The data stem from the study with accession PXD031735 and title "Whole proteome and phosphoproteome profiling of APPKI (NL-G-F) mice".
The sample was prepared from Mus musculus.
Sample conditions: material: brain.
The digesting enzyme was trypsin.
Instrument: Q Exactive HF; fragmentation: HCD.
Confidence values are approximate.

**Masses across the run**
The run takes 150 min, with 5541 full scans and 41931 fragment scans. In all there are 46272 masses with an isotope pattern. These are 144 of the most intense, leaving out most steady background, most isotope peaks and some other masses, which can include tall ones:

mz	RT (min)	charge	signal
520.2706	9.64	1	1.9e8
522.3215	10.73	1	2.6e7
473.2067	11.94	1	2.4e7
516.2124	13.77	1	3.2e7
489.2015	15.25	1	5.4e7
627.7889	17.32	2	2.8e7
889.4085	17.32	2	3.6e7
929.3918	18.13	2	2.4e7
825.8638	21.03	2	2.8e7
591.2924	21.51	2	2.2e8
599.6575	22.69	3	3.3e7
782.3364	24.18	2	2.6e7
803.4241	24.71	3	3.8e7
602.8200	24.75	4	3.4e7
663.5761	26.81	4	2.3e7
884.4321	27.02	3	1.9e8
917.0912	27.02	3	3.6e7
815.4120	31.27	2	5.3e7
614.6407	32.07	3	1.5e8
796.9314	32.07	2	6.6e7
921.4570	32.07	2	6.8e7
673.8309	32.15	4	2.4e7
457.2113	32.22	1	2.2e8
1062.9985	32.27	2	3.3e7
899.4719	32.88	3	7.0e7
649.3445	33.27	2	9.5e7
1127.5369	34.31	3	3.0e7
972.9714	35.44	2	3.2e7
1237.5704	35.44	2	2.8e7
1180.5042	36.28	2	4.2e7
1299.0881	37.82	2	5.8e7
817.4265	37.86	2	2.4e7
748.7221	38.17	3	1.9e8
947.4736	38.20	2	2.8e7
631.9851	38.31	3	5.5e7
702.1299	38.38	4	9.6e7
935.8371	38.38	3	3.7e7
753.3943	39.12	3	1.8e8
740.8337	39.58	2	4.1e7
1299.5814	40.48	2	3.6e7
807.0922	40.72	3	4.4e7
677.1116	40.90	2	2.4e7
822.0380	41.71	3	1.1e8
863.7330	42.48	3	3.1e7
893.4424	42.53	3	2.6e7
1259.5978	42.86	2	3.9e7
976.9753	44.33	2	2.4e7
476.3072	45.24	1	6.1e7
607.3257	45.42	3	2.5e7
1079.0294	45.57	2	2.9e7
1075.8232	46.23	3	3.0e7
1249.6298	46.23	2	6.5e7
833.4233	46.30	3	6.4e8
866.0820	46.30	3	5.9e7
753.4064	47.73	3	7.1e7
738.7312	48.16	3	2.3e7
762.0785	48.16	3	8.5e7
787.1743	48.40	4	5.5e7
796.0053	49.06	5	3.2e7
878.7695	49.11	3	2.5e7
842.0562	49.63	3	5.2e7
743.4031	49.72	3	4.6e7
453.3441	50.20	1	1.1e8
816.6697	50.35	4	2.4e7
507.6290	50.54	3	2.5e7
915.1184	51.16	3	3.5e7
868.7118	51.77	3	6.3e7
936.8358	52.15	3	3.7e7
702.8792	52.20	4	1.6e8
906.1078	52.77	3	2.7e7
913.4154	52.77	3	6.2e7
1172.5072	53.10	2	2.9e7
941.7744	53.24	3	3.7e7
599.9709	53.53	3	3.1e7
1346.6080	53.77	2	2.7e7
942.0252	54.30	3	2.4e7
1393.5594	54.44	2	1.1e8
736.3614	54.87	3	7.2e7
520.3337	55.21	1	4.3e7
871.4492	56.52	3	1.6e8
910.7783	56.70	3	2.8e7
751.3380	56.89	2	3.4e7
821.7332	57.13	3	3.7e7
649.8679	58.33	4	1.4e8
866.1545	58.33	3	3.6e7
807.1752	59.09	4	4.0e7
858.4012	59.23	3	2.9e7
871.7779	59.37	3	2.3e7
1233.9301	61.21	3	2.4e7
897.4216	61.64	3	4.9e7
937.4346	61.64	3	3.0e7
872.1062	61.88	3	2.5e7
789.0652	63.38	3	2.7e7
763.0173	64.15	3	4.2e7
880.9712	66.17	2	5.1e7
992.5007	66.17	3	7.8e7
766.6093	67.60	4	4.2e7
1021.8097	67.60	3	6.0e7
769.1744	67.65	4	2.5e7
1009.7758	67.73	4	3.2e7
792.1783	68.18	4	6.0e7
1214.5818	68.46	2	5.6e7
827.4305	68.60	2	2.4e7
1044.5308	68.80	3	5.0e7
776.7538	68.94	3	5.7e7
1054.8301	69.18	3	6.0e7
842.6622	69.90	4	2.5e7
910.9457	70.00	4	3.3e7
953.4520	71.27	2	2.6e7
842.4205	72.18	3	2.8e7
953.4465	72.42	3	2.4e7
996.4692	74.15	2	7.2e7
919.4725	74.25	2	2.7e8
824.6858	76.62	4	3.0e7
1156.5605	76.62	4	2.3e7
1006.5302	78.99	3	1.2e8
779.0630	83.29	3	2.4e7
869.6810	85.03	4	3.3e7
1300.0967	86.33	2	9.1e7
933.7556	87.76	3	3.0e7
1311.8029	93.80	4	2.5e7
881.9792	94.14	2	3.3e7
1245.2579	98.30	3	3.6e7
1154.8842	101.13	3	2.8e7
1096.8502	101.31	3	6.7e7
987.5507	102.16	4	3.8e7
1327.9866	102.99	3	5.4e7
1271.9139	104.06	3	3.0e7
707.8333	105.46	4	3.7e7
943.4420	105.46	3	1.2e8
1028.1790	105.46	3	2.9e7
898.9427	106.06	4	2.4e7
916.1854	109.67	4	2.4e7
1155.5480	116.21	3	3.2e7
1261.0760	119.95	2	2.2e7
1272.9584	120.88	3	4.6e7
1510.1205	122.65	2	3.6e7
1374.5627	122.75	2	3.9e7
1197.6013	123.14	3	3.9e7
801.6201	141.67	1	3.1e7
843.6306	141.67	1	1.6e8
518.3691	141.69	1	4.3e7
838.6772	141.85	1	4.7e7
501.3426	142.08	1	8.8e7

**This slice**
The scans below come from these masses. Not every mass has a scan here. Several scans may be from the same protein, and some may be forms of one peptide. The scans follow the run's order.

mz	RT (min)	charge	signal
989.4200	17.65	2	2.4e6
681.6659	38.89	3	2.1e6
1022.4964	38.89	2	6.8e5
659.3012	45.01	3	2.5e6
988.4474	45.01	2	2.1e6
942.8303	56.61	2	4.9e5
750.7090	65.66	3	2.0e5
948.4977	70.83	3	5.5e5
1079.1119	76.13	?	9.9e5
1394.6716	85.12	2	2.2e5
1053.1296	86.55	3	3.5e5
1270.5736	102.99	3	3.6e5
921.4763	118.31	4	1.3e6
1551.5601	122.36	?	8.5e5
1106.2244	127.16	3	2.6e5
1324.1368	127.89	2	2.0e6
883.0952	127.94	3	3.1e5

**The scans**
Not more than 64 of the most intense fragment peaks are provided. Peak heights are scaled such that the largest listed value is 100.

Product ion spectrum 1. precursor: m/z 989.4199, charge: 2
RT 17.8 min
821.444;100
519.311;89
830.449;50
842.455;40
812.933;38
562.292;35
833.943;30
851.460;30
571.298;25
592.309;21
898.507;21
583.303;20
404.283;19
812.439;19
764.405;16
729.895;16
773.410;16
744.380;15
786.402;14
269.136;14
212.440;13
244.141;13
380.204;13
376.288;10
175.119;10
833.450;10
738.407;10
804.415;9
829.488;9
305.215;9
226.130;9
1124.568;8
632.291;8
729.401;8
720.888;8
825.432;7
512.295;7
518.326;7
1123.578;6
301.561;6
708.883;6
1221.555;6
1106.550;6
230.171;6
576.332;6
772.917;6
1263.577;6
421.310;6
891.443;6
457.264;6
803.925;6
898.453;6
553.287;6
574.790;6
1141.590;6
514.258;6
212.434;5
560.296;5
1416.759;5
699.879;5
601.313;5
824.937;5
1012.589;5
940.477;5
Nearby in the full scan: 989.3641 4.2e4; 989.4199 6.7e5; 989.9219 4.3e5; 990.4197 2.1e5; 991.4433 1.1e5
Top candidate: [+304.2071]-VDGPRS[+79.9663]PS[+79.9663]YGRS[+79.9663]R (0.70); [+304.2071]-VDGPRS[+79.9663]PSY[+79.9663]GRS[+79.9663]R (0.20)
From: Serine/arginine-rich splicing factor 1 (Srsf1, Q6PDM2)
Fragment annotation for the first candidate: 175.119 [y1]; 244.141 [y2-H3PO4]; 305.215 [intact tag]; 376.288 [a1]; 404.283 [b1]; 457.264 [y4-H3PO4]; 519.311 [b2]; 576.332 [b3]; 829.488 [b5]; 898.507 [b6-H3PO4]

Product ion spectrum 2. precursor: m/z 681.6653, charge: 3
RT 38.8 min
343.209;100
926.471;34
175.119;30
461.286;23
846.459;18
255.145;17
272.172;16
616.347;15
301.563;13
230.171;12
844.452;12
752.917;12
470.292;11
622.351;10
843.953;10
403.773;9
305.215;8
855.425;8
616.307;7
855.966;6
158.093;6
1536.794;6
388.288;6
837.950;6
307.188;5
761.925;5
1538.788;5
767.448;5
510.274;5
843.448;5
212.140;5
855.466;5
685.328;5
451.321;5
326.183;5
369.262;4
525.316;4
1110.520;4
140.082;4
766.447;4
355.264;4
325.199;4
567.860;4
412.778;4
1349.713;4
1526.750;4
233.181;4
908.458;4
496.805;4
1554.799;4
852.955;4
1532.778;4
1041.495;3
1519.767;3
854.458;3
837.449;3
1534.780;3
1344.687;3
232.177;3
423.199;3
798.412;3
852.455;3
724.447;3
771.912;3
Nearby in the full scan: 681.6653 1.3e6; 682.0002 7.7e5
Top candidate: [+304.2071]-K[+304.2071]S[+79.9663]DAGIS[+79.9663]SADAPR (0.95)
From: Leucine-rich repeat and immunoglobulin-like domain-containing nogo receptor-interacting protein 1 (Lingo1, Q9D1T0)
Fragment annotation: 158.093 [y1-NH3]; 175.119 [y1]; 255.145 [y2-NH3]; 272.172 [y2]; 305.215 [intact tag]; 325.199 [y3-H2O]; 326.183 [y3-NH3]; 343.209 [y3]; 369.262 [b1^2]; 403.773 [b2-H3PO4^2]; 461.286 [b3-H3PO4^2]; 496.805 [b4-H3PO4^2]; 510.274 [b3^2]; 525.316 [b5-H3PO4^2]; 616.307 [y6]; 685.328 [y7-H3PO4]; 798.412 [y8-H3PO4]; 855.425 [y9-H3PO4]; 926.471 [y10-H3PO4]; 1041.495 [y11-H3PO4]

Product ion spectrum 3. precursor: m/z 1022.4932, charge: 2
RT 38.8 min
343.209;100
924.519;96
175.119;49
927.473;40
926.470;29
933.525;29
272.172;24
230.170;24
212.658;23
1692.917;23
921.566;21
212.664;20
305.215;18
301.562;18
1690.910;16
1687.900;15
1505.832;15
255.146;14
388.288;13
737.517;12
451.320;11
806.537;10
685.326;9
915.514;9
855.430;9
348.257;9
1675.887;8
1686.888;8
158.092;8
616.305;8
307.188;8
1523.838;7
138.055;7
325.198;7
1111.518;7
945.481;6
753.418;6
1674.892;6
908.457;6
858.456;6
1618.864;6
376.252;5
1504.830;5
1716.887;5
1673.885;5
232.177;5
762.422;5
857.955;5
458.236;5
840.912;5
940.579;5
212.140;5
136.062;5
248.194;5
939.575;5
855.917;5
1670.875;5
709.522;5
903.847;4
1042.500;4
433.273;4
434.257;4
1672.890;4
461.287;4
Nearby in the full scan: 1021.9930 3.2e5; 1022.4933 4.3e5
Top candidate: [+304.2071]-K[+304.2071]S[+79.9663]DAGIS[+79.9663]SADAPR with an M+1 precursor (0.95)
From: Leucine-rich repeat and immunoglobulin-like domain-containing nogo receptor-interacting protein 1 (Lingo1, Q9D1T0)
Fragment annotation: 158.092 [y1-NH3]; 175.119 [y1]; 255.146 [y2-NH3]; 272.172 [y2]; 305.215 [intact tag]; 325.198 [y3-H2O]; 343.209 [y3]; 458.236 [y4]; 616.305 [y6]; 685.326 [y7-H3PO4]; 709.522 [a1]; 737.517 [b1]; 806.537 [b2-H3PO4]; 855.430 [y9-H3PO4]; 921.566 [b3-H3PO4]; 926.470 [y10-H3PO4]; 927.473 [y10-H3PO4+i]

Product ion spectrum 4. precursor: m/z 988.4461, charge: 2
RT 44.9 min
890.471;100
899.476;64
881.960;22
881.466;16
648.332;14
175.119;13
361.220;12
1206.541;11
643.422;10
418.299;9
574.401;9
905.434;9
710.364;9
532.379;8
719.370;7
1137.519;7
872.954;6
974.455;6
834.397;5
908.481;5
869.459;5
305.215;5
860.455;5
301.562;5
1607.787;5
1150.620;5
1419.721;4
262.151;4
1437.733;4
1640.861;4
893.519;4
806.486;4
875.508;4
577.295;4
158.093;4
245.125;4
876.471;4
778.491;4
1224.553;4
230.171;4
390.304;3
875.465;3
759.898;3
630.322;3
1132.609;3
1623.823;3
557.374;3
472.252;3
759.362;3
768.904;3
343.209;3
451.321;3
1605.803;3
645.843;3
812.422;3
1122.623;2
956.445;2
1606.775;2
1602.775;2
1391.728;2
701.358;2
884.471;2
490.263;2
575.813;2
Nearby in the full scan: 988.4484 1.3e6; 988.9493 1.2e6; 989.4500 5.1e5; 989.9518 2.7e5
Top candidate: [+304.2071]-LRS[+79.9663]YS[+79.9663]AGEASEVSR (0.90); [+304.2071]-LRS[+79.9663]YSAGEAS[+79.9663]EVSR (0.10)
From: E3 ubiquitin-protein ligase HECW1 (Hecw1, Q8K4P8)
Fragment annotation for the first candidate: 158.093 [y1-NH3]; 175.119 [y1]; 245.125 [y2-NH3]; 262.151 [y2]; 305.215 [intact tag]; 343.209 [y3-H2O]; 361.220 [y3]; 390.304 [a1]; 418.299 [b1]; 472.252 [y4-H2O]; 490.263 [y4]; 557.374 [b2-NH3]; 574.401 [b2]; 577.295 [y5]; 630.322 [y6-H2O]; 643.422 [b3-H3PO4]; 648.332 [y6]; 759.362 [y7-H2O]; 806.486 [b4-H3PO4]; 834.397 [y8]; 905.434 [y9]; 974.455 [y10-H3PO4]; 1137.519 [y11-H3PO4]

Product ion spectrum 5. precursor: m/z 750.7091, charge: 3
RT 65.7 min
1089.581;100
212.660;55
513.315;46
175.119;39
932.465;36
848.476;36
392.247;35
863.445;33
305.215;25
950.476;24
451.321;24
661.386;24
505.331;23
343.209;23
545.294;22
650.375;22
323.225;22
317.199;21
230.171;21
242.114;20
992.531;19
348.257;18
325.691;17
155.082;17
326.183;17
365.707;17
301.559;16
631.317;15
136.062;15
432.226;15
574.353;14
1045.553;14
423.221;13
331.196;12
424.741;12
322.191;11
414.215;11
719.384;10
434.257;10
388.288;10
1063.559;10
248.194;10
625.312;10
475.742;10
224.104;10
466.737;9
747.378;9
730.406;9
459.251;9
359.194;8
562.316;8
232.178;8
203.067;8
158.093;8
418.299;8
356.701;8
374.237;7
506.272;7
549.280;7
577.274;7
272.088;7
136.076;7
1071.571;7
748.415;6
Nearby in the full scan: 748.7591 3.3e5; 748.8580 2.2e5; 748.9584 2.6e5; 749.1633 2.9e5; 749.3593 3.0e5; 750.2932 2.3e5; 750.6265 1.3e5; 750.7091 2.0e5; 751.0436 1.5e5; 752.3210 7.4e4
Top candidate: [+304.2071]-SLS[+79.9663]SSDSLPGSPTHGLPAR (0.65); [+304.2071]-SLSS[+79.9663]SDSLPGSPTHGLPAR (0.20); [+304.2071]-SLSSS[+79.9663]DSLPGSPTHGLPAR (0.10)
From: Microtubule-associated serine/threonine-protein kinase 1 (Mast1, Q9R1L5)
Fragment annotation for the first candidate: 155.082 [int PG]; 158.093 [y1-NH3]; 175.119 [y1]; 203.067 [int SD]; 224.104 [int PGS-H2O]; 242.114 [int PGS]; 305.215 [intact tag]; 325.691 [y6^2]; 326.183 [y3-NH3]; 343.209 [y3]; 392.247 [b1]; 424.741 [y8^2]; 459.251 [y9-H2O^2]; 505.331 [b2]; 506.272 [int PTHGL]; 513.315 [y5]; 545.294 [y11^2]; 574.353 [b3-H3PO4]; 577.274 [int PGSPTH]; 650.375 [y6]; 661.386 [b4-H3PO4]; 748.415 [b5-H3PO4]; 848.476 [y8]; 863.445 [b6-H3PO4]; 950.476 [b7-H3PO4]; 992.531 [y10]; 1063.559 [b8-H3PO4]; 1071.571 [y11-H2O]; 1089.581 [y11]

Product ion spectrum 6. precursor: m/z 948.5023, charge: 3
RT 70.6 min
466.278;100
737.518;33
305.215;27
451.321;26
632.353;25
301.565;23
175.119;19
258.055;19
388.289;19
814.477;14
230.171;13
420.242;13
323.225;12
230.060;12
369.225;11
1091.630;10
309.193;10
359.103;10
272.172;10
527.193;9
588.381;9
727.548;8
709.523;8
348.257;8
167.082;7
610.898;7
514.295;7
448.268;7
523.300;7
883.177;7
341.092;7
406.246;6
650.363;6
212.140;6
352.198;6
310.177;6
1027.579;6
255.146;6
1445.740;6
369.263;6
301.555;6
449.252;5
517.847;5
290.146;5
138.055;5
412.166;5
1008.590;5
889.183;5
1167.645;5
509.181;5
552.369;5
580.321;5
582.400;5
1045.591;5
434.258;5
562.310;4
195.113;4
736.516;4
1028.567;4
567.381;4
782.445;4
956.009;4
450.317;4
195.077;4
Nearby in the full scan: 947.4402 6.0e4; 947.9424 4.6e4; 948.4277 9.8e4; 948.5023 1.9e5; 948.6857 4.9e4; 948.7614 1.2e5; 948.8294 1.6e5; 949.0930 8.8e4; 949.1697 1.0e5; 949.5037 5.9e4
Top candidate: [+304.2071]-K[+304.2071]PLSVSPS[+79.9663]TDGLRSPS[+79.9663]PPPR (0.25); [+304.2071]-K[+304.2071]PLSVSPST[+79.9663]DGLRSPS[+79.9663]PPPR (0.20); [+304.2071]-K[+304.2071]PLSVS[+79.9663]PSTDGLRSPS[+79.9663]PPPR (0.15); [+304.2071]-K[+304.2071]PLSVSPS[+79.9663]TDGLRS[+79.9663]PSPPPR (0.10)
From: Isoform 2 of Sorbin and SH3 domain-containing protein 2 (Sorbs2, Q3UTJ2-2) (or a close relative), if the peptide is right
Fragment annotation for the first candidate: 175.119 [y1]; 255.146 [y2-NH3]; 272.172 [y2]; 305.215 [intact tag]; 352.198 [y3-NH3]; 369.225 [y3]; 369.263 [b1^2]; 448.268 [y4-H2O]; 449.252 [y4-NH3]; 466.278 [y4]; 517.847 [b4^2]; 523.300 [y10-H3PO4^2]; 567.381 [b5^2]; 610.898 [b6^2]; 632.353 [y6-H3PO4]; 709.523 [a1]; 737.518 [b1]; 1008.590 [b14-H3PO4^2]; 1045.591 [y10-H3PO4]

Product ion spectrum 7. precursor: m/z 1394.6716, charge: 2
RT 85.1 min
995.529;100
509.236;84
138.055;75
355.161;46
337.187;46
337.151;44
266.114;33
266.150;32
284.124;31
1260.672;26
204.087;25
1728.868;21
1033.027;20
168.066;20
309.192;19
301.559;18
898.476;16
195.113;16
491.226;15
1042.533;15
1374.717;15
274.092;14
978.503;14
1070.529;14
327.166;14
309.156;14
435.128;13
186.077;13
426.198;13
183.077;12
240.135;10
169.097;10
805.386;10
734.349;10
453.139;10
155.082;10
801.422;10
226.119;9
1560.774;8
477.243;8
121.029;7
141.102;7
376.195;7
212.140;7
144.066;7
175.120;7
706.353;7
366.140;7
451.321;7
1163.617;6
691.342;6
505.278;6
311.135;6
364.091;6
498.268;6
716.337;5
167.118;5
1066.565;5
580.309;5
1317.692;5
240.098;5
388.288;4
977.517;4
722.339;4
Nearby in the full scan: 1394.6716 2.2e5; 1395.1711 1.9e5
Top candidate: [+42.0106]-S[+79.9663]ATAATVPPAAPAGEGGPPAPPPNLTSNR (0.99)
From: Vesicle-associated membrane protein 2 (Vamp2, P63044)
Fragment annotation: 175.120 [y1]; 183.077 [b2-H3PO4]; 226.119 [int PAG]; 240.135 [int PAA]; 266.150 [int PPA]; 284.124 [b3-H3PO4]; 309.156 [int PPN]; 337.187 [int PPAA]; 355.161 [b4-H3PO4]; 364.091 [b3-H2O]; 376.195 [y3]; 426.198 [b5-H3PO4]; 435.128 [b4-H2O]; 453.139 [b4]; 477.243 [y4]; 505.278 [int PPAAPA]; 801.422 [y7]; 898.476 [y8]; 977.517 [y9-H2O]; 978.503 [y9-NH3]; 995.529 [y9]; 1033.027 [y22^2]; 1066.565 [y10]; 1163.617 [y11]; 1260.672 [y12]; 1317.692 [y13]; 1374.717 [y14]; 1560.774 [y16]; 1728.868 [y18]

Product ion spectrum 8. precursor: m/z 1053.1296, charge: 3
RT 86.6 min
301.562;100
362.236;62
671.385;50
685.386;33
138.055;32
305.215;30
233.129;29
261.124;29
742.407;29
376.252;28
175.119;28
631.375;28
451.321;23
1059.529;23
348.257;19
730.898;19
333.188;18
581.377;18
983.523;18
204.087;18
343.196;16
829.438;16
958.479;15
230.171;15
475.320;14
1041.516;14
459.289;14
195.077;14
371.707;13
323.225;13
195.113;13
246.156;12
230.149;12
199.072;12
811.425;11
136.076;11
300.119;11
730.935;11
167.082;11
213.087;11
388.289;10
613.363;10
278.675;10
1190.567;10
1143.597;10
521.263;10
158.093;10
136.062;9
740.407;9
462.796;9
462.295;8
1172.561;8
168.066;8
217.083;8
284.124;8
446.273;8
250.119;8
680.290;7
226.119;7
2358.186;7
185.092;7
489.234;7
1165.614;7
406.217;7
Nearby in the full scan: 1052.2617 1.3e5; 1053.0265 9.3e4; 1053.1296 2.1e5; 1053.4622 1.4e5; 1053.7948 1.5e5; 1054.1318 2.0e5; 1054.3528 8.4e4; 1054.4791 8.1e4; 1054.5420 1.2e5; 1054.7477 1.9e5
Top candidate: [+304.2071]-GPPEGSETMPYIDES[+79.9663]PTM[+15.9949]S[+79.9663]PQLSAR (0.60); [+304.2071]-GPPEGSETMPYIDESPT[+79.9663]M[+15.9949]S[+79.9663]PQLSAR (0.20); [+304.2071]-GPPEGSETMPY[+79.9663]IDESPTM[+15.9949]S[+79.9663]PQLSAR (0.05)
From: Active breakpoint cluster region-related protein (Abr, Q5SSL4)
Fragment annotation for the first candidate: 136.076 [imm(Y)]; 158.093 [y1-NH3]; 175.119 [y1]; 246.156 [y2]; 284.124 [int PEG]; 305.215 [intact tag]; 333.188 [y3]; 362.236 [b1]; 446.273 [y4]; 459.289 [b2]; 489.234 [int PYID]; 671.385 [y6]; 685.386 [b4]; 740.407 [y7-H3PO4]; 742.407 [b5]; 811.425 [b6-H2O]; 829.438 [b6]; 958.479 [b7]; 1041.516 [b8-H2O]; 1059.529 [b8]; 1172.561 [b9-H2O]; 1190.567 [b9]

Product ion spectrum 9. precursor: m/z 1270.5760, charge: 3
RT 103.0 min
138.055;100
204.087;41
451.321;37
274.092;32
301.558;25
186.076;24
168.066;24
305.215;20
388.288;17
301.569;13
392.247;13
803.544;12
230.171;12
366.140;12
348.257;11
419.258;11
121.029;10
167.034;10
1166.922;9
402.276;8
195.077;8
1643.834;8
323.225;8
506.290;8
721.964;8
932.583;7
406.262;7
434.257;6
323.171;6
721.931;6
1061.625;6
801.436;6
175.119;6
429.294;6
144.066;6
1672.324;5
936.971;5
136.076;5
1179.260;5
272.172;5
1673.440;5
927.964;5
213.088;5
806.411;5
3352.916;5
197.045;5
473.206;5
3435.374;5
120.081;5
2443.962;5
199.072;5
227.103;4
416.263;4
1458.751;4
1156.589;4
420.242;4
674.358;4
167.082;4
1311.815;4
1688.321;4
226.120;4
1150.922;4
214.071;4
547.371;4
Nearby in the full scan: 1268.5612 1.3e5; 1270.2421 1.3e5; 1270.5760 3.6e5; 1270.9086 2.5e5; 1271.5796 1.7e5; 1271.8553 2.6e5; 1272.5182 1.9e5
Top candidate: [+304.2071]-NSWGGFSEK[+304.2071]SS[+79.9663]DWS[+79.9663]S[+79.9663]EEEEPVRK[+304.2071] (0.40); [+304.2071]-NSWGGFSEK[+304.2071]S[+79.9663]SDWS[+79.9663]S[+79.9663]EEEEPVRK[+304.2071] (0.25); [+304.2071]-NSWGGFS[+79.9663]EK[+304.2071]SSDWS[+79.9663]S[+79.9663]EEEEPVRK[+304.2071] (0.05)
From: Atlastin-1 (Atl1, Q8BH66), if the peptide is right
Fragment annotation for the first candidate: 120.081 [imm(F)]; 305.215 [intact tag]; 402.276 [y4^2]; 419.258 [b1]; 451.321 [y1]; 506.290 [b2]; 674.358 [b3-H2O]; 801.436 [b9^2]; 803.544 [y4]; 806.411 [b5]; 932.583 [y5]; 936.971 [b12-H3PO4^2]; 1061.625 [y6]

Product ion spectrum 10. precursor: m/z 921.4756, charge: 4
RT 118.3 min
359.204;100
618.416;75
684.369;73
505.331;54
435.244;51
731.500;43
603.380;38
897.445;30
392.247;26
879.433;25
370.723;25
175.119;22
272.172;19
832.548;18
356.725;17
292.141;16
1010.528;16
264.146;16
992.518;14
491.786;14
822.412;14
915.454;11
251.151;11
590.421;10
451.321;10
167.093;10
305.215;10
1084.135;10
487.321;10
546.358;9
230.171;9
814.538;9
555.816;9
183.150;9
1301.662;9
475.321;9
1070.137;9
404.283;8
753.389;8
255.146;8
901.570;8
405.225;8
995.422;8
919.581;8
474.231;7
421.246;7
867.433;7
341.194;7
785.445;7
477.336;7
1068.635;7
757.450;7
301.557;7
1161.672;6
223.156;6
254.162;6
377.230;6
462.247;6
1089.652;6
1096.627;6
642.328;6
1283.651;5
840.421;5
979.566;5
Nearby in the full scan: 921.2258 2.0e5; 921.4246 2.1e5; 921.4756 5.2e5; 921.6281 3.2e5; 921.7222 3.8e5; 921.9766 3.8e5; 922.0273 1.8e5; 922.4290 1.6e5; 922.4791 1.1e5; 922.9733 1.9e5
Top candidate: [+304.2071]-SLILTSTS[+79.9663]PTLPRPHSPLPGHLGSS[+79.9663]PLDSPR with an M+1 precursor (0.45); [+304.2071]-SLILTSTSPTLPRPHS[+79.9663]PLPGHLGSS[+79.9663]PLDSPR with an M+1 precursor (0.40); [+304.2071]-SLILTST[+79.9663]SPTLPRPHSPLPGHLGSS[+79.9663]PLDSPR with an M+1 precursor (0.05)
From: Microtubule-associated serine/threonine-protein kinase 1 (Mast1, Q9R1L5)
Fragment annotation for the first candidate: 175.119 [y1]; 223.156 [int HL-CO]; 251.151 [int HL]; 254.162 [y2-H2O]; 255.146 [y2-NH3]; 272.172 [y2]; 292.141 [int PGH]; 305.215 [intact tag]; 341.194 [y3-H2O]; 359.204 [y3]; 392.247 [b1]; 405.225 [int LPGH]; 462.247 [int PGHLG]; 474.231 [y4]; 477.336 [a2]; 487.321 [b2-H2O]; 505.331 [b2]; 590.421 [a3]; 618.416 [b3]; 684.369 [y6]; 731.500 [b4]; 753.389 [y7-H3PO4]; 814.538 [b5-H2O]; 832.548 [b5]; 840.421 [y8-H3PO4]; 897.445 [y9-H3PO4]; 901.570 [b6-H2O]; 919.581 [b6]; 995.422 [y9]; 1010.528 [y10-H3PO4]; 1089.652 [b8-H3PO4]; 1301.662 [y13-H3PO4]

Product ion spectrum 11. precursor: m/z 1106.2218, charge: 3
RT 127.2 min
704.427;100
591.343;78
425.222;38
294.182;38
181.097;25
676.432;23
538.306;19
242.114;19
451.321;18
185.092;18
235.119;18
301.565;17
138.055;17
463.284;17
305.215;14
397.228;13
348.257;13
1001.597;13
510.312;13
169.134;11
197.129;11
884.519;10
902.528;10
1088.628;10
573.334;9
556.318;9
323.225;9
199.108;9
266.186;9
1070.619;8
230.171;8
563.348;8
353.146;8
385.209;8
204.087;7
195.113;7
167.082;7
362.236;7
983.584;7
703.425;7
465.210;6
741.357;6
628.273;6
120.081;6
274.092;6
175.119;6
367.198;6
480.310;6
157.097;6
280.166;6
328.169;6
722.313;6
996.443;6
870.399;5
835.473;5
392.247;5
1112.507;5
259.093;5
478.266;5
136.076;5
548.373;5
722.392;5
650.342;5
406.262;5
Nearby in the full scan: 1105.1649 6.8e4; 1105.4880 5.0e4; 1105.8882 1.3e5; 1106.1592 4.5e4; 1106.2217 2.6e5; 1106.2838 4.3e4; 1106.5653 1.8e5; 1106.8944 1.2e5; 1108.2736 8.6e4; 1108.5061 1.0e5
Top candidate: [+304.2071]-GTQLPTVSPSPPVMIPTVPHTEYIEGS[+79.9663]P with an M+1 precursor (0.45); [+304.2071]-GTQLPTVSPS[+79.9663]PPVMIPTVPHTEYIEGSP with an M+1 precursor (0.30)
From: Microtubule-associated protein 6 (Map6, Q7TSJ2), if the peptide is right
Fragment annotation for the first candidate: 136.076 [imm(Y)]; 185.092 [y2-H3PO4]; 242.114 [y3-H3PO4]; 294.182 [int PPV]; 305.215 [intact tag]; 328.169 [int PVM]; 362.236 [b1]; 385.209 [int PTVS]; 425.222 [int PPVM]; 463.284 [b2]; 465.210 [int PHTE]; 478.266 [int PSPPV]; 538.306 [int PPVMI]; 563.348 [a3]; 573.334 [b3-H2O]; 591.343 [b3]; 628.273 [int PHTEY]; 676.432 [a4]; 704.427 [b4]; 741.357 [int PHTEYI]; 884.519 [b6-H2O]; 902.528 [b6]; 983.584 [b7-H2O]; 1001.597 [b7]; 1070.619 [b8-H2O]; 1088.628 [b8]

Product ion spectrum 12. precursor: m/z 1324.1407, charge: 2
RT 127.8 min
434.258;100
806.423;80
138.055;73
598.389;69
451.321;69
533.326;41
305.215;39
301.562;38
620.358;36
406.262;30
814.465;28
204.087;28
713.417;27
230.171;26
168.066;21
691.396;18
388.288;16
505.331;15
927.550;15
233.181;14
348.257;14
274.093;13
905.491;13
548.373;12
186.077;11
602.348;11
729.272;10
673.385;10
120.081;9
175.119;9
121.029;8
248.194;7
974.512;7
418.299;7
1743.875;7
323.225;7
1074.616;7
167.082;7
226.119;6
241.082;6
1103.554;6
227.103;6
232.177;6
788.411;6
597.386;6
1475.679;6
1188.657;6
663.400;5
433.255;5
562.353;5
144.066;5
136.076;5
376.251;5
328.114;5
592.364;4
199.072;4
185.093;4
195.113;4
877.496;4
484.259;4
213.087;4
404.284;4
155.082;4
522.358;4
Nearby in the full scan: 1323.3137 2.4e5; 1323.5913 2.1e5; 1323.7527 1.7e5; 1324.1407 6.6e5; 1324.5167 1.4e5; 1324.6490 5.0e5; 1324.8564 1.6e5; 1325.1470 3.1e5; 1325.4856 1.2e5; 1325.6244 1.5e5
Top candidate: [+304.2071]-EVSADVS[+79.9663]EEENFLTDFK[+304.2071] (0.99)
From: Receptor-type tyrosine-protein phosphatase zeta (Ptprz1, B9EKR1)
Fragment annotation: 120.081 [imm(F)]; 305.215 [intact tag]; 406.262 [a1]; 434.258 [b1]; 451.321 [y1]; 505.331 [a2]; 533.326 [b2]; 592.364 [a3]; 598.389 [y2]; 602.348 [b3-H2O]; 620.358 [b3]; 663.400 [a4]; 673.385 [b4-H2O]; 691.396 [b4]; 713.417 [y3]; 806.423 [b5]; 814.465 [y4]; 877.496 [a6]; 905.491 [b6]; 927.550 [y5]; 974.512 [b7-H3PO4]; 1074.616 [y6]; 1103.554 [b8-H3PO4]; 1188.657 [y7]; 1475.679 [b11-H3PO4]; 1743.875 [y12-H3PO4]

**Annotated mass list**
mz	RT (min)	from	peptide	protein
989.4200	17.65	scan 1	[+304.2071]-VDGPRS[+79.9663]PS[+79.9663]YGRS[+79.9663]R (site uncertain)	Srsf1
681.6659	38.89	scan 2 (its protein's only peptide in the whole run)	[+304.2071]-K[+304.2071]S[+79.9663]DAGIS[+79.9663]SADAPR	Lingo1 (rests on one peptide)
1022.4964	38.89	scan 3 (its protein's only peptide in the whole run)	[+304.2071]-K[+304.2071]S[+79.9663]DAGIS[+79.9663]SADAPR with an M+1 precursor	Lingo1 (rests on one peptide)
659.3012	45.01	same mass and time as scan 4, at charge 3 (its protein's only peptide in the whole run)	[+304.2071]-LRS[+79.9663]YS[+79.9663]AGEASEVSR (site uncertain)	Hecw1 (rests on one peptide)
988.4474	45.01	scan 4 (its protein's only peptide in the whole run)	[+304.2071]-LRS[+79.9663]YS[+79.9663]AGEASEVSR (site uncertain)	Hecw1 (rests on one peptide)
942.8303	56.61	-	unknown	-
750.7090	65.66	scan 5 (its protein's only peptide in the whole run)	[+304.2071]-SLS[+79.9663]SSDSLPGSPTHGLPAR (site uncertain)	Mast1 (rests on one peptide)
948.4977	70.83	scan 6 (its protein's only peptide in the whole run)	[+304.2071]-K[+304.2071]PLSVSPS[+79.9663]TDGLRSPS[+79.9663]PPPR (only a guess)	Sorbs2 (or a close relative), if the peptide is right (rests on one peptide)
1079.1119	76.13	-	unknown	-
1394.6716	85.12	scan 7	[+42.0106]-S[+79.9663]ATAATVPPAAPAGEGGPPAPPPNLTSNR	Vamp2
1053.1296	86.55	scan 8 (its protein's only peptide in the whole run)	[+304.2071]-GPPEGSETMPYIDES[+79.9663]PTM[+15.9949]S[+79.9663]PQLSAR (site uncertain)	Abr (rests on one peptide)
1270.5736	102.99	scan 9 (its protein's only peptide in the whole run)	[+304.2071]-NSWGGFSEK[+304.2071]SS[+79.9663]DWS[+79.9663]S[+79.9663]EEEEPVRK[+304.2071] (only a guess)	Atl1, if the peptide is right (rests on one peptide)
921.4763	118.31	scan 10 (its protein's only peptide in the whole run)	[+304.2071]-SLILTSTS[+79.9663]PTLPRPHSPLPGHLGSS[+79.9663]PLDSPR with an M+1 precursor (site uncertain)	Mast1 (rests on one peptide)
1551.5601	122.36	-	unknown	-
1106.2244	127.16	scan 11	[+304.2071]-GTQLPTVSPSPPVMIPTVPHTEYIEGS[+79.9663]P with an M+1 precursor (only a guess)	Map6, if the peptide is right
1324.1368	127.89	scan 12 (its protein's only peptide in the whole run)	[+304.2071]-EVSADVS[+79.9663]EEENFLTDFK[+304.2071]	Ptprz1 (rests on one peptide)
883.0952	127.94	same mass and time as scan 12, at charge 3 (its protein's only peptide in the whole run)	[+304.2071]-EVSADVS[+79.9663]EEENFLTDFK[+304.2071]	Ptprz1 (rests on one peptide)

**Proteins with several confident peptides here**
- Scans 5 and 10: 2 peptides of Microtubule-associated serine/threonine-protein kinase 1 (Mast1, Q9R1L5). These scans cover residues 36-66 and 1119-1137 of its 1570 residues.